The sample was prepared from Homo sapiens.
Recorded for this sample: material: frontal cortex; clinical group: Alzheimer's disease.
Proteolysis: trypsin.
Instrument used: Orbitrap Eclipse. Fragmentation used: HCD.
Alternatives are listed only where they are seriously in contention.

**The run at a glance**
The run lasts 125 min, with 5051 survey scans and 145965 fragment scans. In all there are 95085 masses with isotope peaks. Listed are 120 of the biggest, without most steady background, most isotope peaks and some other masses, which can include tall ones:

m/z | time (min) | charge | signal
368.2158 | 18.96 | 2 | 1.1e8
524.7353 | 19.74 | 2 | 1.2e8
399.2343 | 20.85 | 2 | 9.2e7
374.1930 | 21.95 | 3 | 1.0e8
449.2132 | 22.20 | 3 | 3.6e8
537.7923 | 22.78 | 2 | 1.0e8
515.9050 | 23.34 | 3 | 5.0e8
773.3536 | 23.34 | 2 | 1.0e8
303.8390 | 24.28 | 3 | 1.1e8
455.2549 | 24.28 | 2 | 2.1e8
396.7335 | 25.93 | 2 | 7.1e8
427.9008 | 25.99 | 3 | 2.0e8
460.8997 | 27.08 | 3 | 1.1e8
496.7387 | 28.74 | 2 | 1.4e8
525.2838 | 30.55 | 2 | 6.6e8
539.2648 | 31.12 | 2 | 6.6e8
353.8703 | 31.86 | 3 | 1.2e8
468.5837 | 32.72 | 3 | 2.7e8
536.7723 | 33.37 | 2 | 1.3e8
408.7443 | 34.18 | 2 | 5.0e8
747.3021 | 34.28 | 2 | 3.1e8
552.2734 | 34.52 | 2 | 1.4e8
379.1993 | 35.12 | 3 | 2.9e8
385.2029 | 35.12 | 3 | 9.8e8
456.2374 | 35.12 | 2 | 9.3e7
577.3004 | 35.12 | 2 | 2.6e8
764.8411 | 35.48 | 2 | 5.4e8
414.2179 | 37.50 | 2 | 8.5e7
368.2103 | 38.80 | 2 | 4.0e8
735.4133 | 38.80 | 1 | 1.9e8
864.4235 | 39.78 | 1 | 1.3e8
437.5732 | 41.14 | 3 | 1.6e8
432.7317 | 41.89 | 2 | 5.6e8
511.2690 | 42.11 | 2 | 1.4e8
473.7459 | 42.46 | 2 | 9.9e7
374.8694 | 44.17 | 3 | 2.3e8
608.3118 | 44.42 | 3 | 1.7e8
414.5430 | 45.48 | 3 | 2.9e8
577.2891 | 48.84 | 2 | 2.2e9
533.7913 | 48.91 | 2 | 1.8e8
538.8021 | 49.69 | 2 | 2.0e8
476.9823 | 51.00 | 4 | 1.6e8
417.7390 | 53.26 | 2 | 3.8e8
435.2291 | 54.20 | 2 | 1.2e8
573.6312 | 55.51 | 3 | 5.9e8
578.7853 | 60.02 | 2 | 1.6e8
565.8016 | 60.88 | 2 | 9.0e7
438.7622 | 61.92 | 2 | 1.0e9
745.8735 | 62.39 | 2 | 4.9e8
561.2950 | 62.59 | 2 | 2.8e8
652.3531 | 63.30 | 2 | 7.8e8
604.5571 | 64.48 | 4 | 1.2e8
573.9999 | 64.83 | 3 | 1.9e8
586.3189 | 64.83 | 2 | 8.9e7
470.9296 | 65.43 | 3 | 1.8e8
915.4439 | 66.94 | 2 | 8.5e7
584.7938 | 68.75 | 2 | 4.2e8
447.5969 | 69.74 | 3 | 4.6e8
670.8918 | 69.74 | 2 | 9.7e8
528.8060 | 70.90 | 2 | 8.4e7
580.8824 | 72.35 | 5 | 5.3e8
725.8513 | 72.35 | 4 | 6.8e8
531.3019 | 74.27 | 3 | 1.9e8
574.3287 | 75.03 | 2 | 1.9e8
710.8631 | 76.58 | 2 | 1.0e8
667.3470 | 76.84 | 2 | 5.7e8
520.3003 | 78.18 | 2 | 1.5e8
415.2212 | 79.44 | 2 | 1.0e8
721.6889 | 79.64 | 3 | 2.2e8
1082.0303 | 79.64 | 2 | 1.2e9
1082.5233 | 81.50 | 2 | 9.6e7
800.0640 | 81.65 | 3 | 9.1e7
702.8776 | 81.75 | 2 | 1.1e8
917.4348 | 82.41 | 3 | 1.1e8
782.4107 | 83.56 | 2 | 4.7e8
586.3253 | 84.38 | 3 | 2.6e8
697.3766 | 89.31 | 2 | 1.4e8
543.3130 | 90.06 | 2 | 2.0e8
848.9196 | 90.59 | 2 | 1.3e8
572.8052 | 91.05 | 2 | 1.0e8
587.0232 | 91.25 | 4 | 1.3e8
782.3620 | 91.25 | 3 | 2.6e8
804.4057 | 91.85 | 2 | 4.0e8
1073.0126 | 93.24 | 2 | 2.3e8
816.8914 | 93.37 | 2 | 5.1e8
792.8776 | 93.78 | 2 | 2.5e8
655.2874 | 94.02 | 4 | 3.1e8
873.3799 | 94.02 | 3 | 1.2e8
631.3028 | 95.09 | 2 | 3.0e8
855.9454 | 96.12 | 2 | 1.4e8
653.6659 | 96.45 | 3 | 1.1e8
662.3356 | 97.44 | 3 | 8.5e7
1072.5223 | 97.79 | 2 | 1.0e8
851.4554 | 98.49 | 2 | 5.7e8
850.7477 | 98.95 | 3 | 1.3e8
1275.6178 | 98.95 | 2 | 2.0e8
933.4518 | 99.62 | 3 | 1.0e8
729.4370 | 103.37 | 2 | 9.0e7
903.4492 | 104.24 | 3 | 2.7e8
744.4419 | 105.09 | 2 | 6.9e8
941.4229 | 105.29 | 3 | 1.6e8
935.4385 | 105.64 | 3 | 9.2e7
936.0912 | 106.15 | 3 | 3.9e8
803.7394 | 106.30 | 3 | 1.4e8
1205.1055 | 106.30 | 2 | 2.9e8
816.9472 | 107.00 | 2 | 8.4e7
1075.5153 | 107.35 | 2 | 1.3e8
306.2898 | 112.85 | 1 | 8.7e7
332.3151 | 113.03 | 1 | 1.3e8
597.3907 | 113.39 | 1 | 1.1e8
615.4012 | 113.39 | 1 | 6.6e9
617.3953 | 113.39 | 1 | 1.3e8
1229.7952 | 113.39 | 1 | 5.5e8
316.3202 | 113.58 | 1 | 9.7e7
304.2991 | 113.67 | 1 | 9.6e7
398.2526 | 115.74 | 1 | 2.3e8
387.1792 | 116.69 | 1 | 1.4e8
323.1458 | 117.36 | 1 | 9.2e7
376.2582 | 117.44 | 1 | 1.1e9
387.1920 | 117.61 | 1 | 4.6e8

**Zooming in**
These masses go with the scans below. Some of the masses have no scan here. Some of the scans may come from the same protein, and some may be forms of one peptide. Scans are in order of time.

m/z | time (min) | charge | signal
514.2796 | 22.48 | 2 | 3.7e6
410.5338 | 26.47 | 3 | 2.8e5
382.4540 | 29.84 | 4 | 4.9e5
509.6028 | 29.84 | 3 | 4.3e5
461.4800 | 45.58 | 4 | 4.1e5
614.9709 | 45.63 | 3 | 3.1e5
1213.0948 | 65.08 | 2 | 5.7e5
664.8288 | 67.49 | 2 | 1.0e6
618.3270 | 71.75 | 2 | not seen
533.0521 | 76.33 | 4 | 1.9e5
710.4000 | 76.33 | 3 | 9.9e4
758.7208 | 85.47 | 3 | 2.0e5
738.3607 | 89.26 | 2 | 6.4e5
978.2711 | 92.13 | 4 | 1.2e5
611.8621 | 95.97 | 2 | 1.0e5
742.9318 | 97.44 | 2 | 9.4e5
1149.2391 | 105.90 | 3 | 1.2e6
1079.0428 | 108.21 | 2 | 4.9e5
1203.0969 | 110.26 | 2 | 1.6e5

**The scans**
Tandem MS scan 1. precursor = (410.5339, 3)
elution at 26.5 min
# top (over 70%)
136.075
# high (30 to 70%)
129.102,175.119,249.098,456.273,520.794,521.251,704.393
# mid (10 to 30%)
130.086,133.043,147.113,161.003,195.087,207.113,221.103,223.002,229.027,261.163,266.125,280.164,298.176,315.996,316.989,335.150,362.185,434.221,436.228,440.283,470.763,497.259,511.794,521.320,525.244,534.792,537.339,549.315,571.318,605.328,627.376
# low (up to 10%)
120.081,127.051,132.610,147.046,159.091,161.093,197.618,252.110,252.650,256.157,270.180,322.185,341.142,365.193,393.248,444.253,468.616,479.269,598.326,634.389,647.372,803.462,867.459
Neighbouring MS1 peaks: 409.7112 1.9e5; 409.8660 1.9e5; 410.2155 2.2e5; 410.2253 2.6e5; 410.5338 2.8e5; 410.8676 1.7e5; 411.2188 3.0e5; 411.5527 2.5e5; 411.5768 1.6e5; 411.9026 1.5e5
Matched peaks: 521.251 -> y_4 | 175.119 -> y_1 | 335.150 -> y_2 | 436.228 -> b_4 | 133.043 -> Imm-C(cam) | 434.221 -> y_3 | 549.315 -> b_5 | 521.320 -> a_5 | 322.185 -> b_3 | 341.142 -> y_5 2+
Putative IDs:
* AIHNIC(+57.02)SVC(+57.02)R - 90%

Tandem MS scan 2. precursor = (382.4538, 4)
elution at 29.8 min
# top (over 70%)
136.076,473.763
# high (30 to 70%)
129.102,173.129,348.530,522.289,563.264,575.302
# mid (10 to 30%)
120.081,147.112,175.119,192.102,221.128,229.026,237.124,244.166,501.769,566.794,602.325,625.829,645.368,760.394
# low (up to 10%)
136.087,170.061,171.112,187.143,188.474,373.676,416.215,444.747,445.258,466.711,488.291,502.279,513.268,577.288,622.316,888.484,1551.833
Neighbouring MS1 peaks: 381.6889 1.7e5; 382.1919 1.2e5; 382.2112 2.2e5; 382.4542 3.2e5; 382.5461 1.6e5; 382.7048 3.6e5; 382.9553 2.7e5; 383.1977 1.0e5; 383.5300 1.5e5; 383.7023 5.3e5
Matched peaks: 136.076 -> Imm-Y | 129.102 -> y_1-H2O | 563.264 -> b_9 2+ | 575.302 -> y_9 2+ | 120.081 -> Imm-F | 625.829 -> y_10 2+ | 501.769 -> y_8 2+ | 645.368 -> y_5 | 760.394 -> y_6 | 147.112 -> y_1 | 566.794 -> y_9-NH3 2+ | 888.484 -> y_7 | 444.747 -> y_7 2+
Putative IDs:
* IYTFNKDQDRVK - 99%

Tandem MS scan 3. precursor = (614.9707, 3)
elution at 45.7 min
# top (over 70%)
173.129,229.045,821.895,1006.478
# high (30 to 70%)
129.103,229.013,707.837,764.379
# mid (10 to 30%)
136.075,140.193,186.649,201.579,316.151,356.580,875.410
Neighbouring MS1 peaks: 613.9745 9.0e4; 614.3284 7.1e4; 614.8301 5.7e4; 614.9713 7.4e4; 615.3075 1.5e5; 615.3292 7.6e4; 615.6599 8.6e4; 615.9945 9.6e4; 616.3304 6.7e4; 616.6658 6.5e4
Matched peaks: 1006.478 -> y_8 | 173.129 -> a_2 | 821.895 -> y_14 2+ | 764.379 -> y_13 2+ | 707.837 -> y_12 2+ | 316.151 -> b_3
Putative IDs:
* SLDIAEAHPQFSKEDR - 90%

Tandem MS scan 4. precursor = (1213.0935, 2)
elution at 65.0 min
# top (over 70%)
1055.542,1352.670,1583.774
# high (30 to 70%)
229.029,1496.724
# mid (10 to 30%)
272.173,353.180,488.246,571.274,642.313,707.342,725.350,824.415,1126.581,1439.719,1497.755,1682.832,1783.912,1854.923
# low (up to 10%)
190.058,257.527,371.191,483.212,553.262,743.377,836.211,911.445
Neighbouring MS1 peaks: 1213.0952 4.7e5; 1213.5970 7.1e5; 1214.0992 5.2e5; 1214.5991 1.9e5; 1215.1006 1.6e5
Matched peaks: 1352.670 -> y_13 | 1055.542 -> y_10 | 1583.774 -> y_16 | 1496.724 -> y_15 | 1126.581 -> y_11 | 272.173 -> y_2 | 1783.912 -> y_18 | 824.415 -> b_8-H2O | 725.350 -> b_7-H2O | 1439.719 -> y_14 | 1854.923 -> y_19 | 353.180 -> b_3-H2O | 1682.832 -> y_17 | 488.246 -> y_4 | 571.274 -> b_5 | 642.313 -> b_6 | 371.191 -> b_3 | 553.262 -> b_5-H2O | 911.445 -> b_9-H2O
Putative IDs:
* ELQAEATVSGSPEAPGTNVVSEPR - 99%

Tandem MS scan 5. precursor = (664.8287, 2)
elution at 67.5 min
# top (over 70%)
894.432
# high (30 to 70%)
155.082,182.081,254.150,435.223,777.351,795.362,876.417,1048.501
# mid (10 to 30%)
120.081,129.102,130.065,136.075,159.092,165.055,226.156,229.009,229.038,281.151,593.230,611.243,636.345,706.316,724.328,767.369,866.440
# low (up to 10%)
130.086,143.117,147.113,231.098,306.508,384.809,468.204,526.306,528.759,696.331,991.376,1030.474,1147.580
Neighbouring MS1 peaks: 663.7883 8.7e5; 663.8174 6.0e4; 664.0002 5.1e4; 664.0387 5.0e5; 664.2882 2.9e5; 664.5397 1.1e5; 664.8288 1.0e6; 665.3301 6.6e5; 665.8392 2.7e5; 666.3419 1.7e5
Matched peaks: 894.432 -> b_9 | 795.362 -> b_8 | 155.082 -> int. PG | 435.223 -> y_4 | 182.081 -> y_1 | 254.150 -> int. VPG | 1048.501 -> b_11 | 777.351 -> b_8-H2O | 876.417 -> b_9-H2O | 724.328 -> b_7 | 136.075 -> Imm-Y | 281.151 -> y_2 | 706.316 -> b_7-H2O | 593.230 -> b_6-H2O | 767.369 -> a_8 | 611.243 -> b_6 | 866.440 -> a_9 | 696.331 -> a_7 | 1147.580 -> b_12 | 231.098 -> a_2
Putative IDs:
* EEGSAHLAVPGVY - 99%

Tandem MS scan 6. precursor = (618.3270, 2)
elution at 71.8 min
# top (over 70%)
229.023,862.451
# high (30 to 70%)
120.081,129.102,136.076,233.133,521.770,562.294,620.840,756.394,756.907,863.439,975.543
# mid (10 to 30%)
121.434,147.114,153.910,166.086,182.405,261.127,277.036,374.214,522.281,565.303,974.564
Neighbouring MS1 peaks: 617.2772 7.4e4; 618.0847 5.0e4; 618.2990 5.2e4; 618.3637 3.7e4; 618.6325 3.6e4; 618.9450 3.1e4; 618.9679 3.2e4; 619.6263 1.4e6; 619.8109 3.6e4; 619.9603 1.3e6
Matched peaks: 862.451 -> y_7 | 129.102 -> y_1-H2O | 233.133 -> a_2 | 975.543 -> y_8 | 374.214 -> b_3 | 261.127 -> b_2 | 147.114 -> y_1
Putative IDs:
* IM(+15.99)INILQSC(+57.02)K - 90%

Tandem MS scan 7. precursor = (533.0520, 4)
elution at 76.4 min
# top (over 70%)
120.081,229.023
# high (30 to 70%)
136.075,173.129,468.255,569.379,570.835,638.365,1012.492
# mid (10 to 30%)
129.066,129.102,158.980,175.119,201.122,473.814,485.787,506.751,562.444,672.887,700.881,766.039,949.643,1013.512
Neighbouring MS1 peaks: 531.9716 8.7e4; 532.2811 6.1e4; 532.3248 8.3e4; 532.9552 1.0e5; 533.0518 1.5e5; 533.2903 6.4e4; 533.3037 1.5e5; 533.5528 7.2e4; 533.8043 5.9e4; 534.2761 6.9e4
Matched peaks: 120.081 -> Imm-F | 569.379 -> y_5 | 468.255 -> b_4 | 638.365 -> b_6 | 570.835 -> y_11 2+ | 672.887 -> y_13 2+ | 175.119 -> y_1 | 485.787 -> y_9 2+ | 129.066 -> int. AG
Putative IDs:
* RDPVLGFGFVAGSEKPVVVR - 90%

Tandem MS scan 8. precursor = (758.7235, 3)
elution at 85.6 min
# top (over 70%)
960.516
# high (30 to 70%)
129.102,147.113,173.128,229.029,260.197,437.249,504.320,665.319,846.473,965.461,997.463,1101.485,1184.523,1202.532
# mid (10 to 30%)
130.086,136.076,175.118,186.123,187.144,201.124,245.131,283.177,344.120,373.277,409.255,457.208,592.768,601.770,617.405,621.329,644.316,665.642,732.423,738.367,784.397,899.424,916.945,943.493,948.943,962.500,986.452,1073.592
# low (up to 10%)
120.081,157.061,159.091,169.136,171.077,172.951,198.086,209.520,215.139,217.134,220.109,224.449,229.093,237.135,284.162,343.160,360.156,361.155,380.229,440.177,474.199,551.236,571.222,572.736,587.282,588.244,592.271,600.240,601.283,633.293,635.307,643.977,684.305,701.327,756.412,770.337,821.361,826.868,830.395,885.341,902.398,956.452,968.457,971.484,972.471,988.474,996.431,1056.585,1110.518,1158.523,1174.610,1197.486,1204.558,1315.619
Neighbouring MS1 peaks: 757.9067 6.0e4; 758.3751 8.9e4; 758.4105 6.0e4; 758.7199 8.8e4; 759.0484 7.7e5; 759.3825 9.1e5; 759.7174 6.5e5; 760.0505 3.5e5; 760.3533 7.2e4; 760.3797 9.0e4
Matched peaks: 437.249 -> b_4 | 1184.523 -> b_10-H2O | 1101.485 -> b_9 | 147.113 -> y_1 | 129.102 -> y_1-H2O | 1202.532 -> b_10 | 260.197 -> y_2 | 130.086 -> y_1-NH3 | 732.423 -> y_6 | 601.770 -> b_10 2+ | 592.768 -> b_10-H2O 2+ | 136.076 -> Imm-Y | 409.255 -> a_4 | 1315.619 -> b_11 | 237.135 -> b_2
Putative IDs:
* VHSIEYENETLNLENTKLK - 90%

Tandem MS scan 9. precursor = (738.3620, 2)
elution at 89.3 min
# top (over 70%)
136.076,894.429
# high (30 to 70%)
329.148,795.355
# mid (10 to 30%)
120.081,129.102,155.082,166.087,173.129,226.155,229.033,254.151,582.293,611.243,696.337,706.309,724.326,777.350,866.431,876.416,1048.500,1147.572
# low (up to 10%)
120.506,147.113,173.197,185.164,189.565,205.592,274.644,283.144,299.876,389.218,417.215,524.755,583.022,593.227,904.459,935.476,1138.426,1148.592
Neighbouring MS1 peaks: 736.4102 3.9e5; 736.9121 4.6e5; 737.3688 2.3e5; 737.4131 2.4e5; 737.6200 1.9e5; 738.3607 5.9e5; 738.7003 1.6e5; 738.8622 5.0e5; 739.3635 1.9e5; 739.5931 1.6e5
Compared with scan 5, this peptide measures about 147.07 Da heavier. Recurring here: that scan's b_6, b_7, b_8, b_9, b_11 and b_12. Moved by the same mass: that scan's y_1 to 329.148 (y_2 here), y_4 to 582.293 (y_5 here).
Matched peaks: 136.076 -> Imm-Y | 894.429 -> b_9 | 795.355 -> b_8 | 329.148 -> y_2 | 1048.500 -> b_11 | 876.416 -> b_9-H2O | 254.151 -> int. VPG | 724.326 -> b_7 | 1147.572 -> b_12 | 582.293 -> y_5 | 120.081 -> Imm-F | 706.309 -> b_7-H2O | 155.082 -> int. PG | 166.087 -> y_1 | 866.431 -> a_9 | 611.243 -> b_6 | 777.350 -> b_8-H2O | 593.227 -> b_6-H2O | 417.215 -> int. PGVY | 524.755 -> b_11 2+
Putative IDs:
* EEGSAHLAVPGVYF - 99%

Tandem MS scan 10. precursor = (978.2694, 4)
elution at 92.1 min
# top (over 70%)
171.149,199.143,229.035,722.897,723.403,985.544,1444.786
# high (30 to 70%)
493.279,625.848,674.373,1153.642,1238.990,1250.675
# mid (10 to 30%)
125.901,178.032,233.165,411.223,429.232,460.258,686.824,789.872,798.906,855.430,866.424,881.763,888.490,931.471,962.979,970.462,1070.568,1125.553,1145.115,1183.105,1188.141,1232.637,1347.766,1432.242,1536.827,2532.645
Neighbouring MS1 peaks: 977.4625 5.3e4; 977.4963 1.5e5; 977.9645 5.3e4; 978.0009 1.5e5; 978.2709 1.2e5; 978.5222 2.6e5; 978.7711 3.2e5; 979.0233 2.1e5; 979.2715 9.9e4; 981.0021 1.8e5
Matched peaks: 171.149 -> a_2 | 1444.786 -> y_15 | 199.143 -> b_2 | 723.403 -> b_7-H2O | 722.897 -> y_15 2+ | 985.544 -> y_10 | 1250.675 -> y_13 | 493.279 -> y_10 2+ | 625.848 -> y_13 2+ | 1153.642 -> y_12 | 674.373 -> y_14 2+ | 1188.141 -> y_24 2+ | 429.232 -> b_4 | 888.490 -> y_9 | 411.223 -> b_4-H2O
Putative IDs:
* VVETIQAQLLSTHDPPAAQHLSEPPPPAPGLSWGAGLK - 60%
* something else - 40%

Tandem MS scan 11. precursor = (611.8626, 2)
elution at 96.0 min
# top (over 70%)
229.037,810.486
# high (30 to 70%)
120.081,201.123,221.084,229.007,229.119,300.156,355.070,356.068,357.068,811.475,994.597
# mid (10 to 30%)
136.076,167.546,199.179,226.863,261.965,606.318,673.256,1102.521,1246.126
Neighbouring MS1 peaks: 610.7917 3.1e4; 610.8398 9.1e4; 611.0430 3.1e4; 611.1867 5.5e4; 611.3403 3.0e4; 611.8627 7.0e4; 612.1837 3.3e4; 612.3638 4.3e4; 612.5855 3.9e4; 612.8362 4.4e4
Matched peaks: 810.486 -> y_7 | 201.123 -> a_2 | 229.119 -> b_2 | 300.156 -> b_3 | 994.597 -> y_9
Putative IDs:
* DIALSLPQLPR - 90%

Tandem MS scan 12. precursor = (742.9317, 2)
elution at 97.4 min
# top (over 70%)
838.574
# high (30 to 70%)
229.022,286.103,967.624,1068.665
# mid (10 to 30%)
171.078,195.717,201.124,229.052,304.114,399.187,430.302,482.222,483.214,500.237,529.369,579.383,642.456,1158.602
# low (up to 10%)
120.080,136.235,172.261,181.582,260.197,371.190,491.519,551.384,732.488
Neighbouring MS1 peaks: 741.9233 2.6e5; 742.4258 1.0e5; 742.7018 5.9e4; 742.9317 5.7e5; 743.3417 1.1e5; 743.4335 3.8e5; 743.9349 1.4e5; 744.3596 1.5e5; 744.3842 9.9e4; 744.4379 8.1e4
Matched peaks: 838.574 -> y_8 | 1068.665 -> y_10 | 967.624 -> y_9 | 286.103 -> b_3-H2O | 529.369 -> y_5 | 579.383 -> int. PVIVGL | 430.302 -> y_4 | 304.114 -> b_3 | 399.187 -> b_4-H2O | 642.456 -> y_6 | 500.237 -> b_5-H2O | 201.124 -> int. SL | 260.197 -> y_2
Putative IDs:
* ESSLTEPVIVGLLK - 99%

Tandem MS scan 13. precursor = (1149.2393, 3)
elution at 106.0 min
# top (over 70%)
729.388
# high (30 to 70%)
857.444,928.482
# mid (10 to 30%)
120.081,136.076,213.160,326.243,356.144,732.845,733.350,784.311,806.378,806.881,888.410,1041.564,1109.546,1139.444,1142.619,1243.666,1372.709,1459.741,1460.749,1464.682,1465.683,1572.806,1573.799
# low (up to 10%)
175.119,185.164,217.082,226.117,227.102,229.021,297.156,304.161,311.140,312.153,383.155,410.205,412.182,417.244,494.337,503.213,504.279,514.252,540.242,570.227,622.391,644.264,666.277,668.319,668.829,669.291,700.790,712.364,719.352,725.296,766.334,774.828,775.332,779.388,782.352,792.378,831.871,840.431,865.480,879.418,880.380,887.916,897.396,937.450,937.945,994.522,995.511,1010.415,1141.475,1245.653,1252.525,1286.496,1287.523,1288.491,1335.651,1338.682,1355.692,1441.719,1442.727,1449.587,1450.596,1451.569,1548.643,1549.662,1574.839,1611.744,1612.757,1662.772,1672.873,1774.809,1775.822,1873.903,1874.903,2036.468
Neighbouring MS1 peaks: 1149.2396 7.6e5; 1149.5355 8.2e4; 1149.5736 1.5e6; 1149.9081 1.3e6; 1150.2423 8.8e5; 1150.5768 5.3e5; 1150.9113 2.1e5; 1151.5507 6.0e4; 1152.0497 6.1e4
Matched peaks: 729.388 -> y_6 | 928.482 -> y_8 | 857.444 -> y_7 | 1109.546 -> b_10 | 120.081 -> Imm-F | 136.076 -> Imm-Y | 1041.564 -> y_9 | 1243.666 -> y_11 | 1460.749 -> y_13 isotope | 1459.741 -> y_13 | 213.160 -> b_2 | 1142.619 -> y_10 | 1465.683 -> b_13 isotope | 1464.682 -> b_13 | 356.144 -> int. PEE | 326.243 -> b_3 | 1573.799 -> y_14 isotope | 1372.709 -> y_12 | 1572.806 -> y_14 | 994.522 -> b_9 | 840.431 -> y_7-NH3 | 1612.757 -> b_14 isotope | 185.164 -> a_2 | 1611.744 -> b_14 | 175.119 -> y_1 | 622.391 -> b_6 | 1335.651 -> b_12 | 1775.822 -> b_15 isotope | 412.182 -> int. PAQD | 504.279 -> y_4 | 712.364 -> y_6-NH3 | 1874.903 -> b_16 isotope | 503.213 -> int. PEEF | 227.102 -> int. PE | 217.082 -> int. SE | 304.161 -> y_2 | 666.277 -> int. PEEFY | 297.156 -> int. PAQ | 1442.727 -> y_13-NH3 | 1441.719 -> y_13-H2O | 540.242 -> int. PAQDQ | 1774.809 -> b_15 | 1355.692 -> y_12-NH3 | 410.205 -> int. FYV | 494.337 -> b_5 | 1873.903 -> b_16 | 865.480 -> b_8 | 311.140 -> int. FY | 417.244 -> y_3 | 226.117 -> int. QP
Putative IDs:
* VLLPAQDQEDPEEFYVLSETTLAQPQSLER - 99%

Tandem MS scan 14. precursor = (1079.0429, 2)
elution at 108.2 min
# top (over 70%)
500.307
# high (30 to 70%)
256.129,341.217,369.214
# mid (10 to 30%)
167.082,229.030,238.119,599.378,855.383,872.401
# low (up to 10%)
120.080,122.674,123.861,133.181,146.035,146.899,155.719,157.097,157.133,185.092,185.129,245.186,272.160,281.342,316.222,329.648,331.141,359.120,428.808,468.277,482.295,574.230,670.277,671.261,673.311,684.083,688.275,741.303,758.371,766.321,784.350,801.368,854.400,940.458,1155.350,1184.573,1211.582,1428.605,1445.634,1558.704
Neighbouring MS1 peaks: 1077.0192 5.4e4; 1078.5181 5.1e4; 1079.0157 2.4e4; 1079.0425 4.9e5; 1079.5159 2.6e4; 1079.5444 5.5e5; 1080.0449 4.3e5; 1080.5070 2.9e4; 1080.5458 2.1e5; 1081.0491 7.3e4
Matched peaks: 500.307 -> y_5 | 256.129 -> int. PSA | 369.214 -> int. PSAL | 238.119 -> int. PSA-H2O | 599.378 -> y_6 | 872.401 -> b_8 | 167.082 -> int. PS-H2O | 855.383 -> b_8-NH3 | 801.368 -> b_7 | 688.275 -> b_6 | 1428.605 -> b_13-NH3 | 784.350 -> b_7-NH3 | 854.400 -> b_8-H2O | 185.092 -> int. PS | 574.230 -> b_5 | 185.129 -> int. LA | 331.141 -> int. C(+57.02)GL | 245.186 -> y_2 | 1445.634 -> b_13 | 157.133 -> int. LA-CO | 1558.704 -> b_14 | 359.120 -> int. DEN | 671.261 -> b_6-NH3 | 670.277 -> b_6-H2O | 482.295 -> y_5-H2O | 157.097 -> int. PS-CO | 272.160 -> int. SAL | 316.222 -> y_3
Putative IDs:
* LSEDENLALNEC(+57.02)GLVPSALL - 90%

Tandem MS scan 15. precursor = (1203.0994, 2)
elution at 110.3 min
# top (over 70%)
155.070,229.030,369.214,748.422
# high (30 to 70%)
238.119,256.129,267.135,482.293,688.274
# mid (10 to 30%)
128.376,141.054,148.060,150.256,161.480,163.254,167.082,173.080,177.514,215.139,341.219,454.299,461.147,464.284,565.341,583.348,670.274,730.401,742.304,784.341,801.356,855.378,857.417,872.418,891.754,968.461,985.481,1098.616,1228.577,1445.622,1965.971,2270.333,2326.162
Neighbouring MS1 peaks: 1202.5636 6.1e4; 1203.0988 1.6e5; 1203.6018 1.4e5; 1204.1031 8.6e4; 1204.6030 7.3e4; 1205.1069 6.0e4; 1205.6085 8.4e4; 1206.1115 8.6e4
Against scan 14, this peptide measures about 248.11 Da heavier. Recurring here: that scan's b_6, b_7 and b_13. Shifted by that mass: scan 14's y_5 to 748.422 (y_7 here).
Matched peaks: 748.422 -> y_7 | 369.214 -> int. PSAL | 482.293 -> int. PSALL | 256.129 -> int. PSA | 688.274 -> b_6 | 267.135 -> y_2 | 238.119 -> int. PSA-H2O | 855.378 -> b_8-NH3 | 784.341 -> b_7-NH3 | 730.401 -> y_7-H2O | 801.356 -> b_7 | 670.274 -> b_6-H2O | 461.147 -> int. SEDE | 1228.577 -> b_11 | 985.481 -> b_9 | 968.461 -> b_9-NH3 | 1445.622 -> b_13
Putative IDs:
* LSEDENLALNEC(+57.02)GLVPSALLTF - 90%

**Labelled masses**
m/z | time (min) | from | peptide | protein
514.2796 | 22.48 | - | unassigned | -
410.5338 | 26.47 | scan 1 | AIHNIC(+57.02)SVC(+57.02)R | TNPO3
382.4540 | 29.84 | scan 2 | IYTFNKDQDRVK | UBXN6
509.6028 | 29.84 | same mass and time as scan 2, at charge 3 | IYTFNKDQDRVK | UBXN6
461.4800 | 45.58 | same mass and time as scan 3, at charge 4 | SLDIAEAHPQFSKEDR | BRSK2
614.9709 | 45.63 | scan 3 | SLDIAEAHPQFSKEDR | BRSK2
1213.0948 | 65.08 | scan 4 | ELQAEATVSGSPEAPGTNVVSEPR | UBXN6
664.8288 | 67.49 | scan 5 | EEGSAHLAVPGVY | UBXN6
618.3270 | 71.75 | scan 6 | IM(+15.99)INILQSC(+57.02)K | FASTKD2
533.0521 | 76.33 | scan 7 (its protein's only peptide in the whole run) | RDPVLGFGFVAGSEKPVVVR | FRMPD4 (rests on one peptide)
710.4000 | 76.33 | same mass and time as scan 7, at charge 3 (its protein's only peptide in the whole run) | RDPVLGFGFVAGSEKPVVVR | FRMPD4 (rests on one peptide)
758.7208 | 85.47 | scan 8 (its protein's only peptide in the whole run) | VHSIEYENETLNLENTKLK | ODF2L (rests on one peptide)
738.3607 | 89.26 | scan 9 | EEGSAHLAVPGVYF | UBXN6
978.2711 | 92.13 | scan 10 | VVETIQAQLLSTHDPPAAQHLSEPPPPAPGLSWGAGLK (uncertain) | BRSK2 (or a close relative), if the peptide is right
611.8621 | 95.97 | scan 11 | DIALSLPQLPR | FASTKD2
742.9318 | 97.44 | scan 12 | ESSLTEPVIVGLLK | PPP2R5D
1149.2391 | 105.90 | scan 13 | VLLPAQDQEDPEEFYVLSETTLAQPQSLER | UBXN6
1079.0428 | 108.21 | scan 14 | LSEDENLALNEC(+57.02)GLVPSALL | UBXN6
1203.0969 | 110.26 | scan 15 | LSEDENLALNEC(+57.02)GLVPSALLTF | UBXN6

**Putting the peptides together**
- Scans 2, 4, 5, 9, 13, 14 and 15: 7 peptides of UBX domain-containing protein 6 (UBXN6, Q9BZV1). These scans cover residues 86-123, 161-172, 226-255 and 387-408 of its 441 residues.
- Scans 6 and 11: 2 peptides of FAST kinase domain-containing protein 2, mitochondrial (FASTKD2, Q9NYY8). These scans cover residues 381-390 and 557-567 of its 710 residues.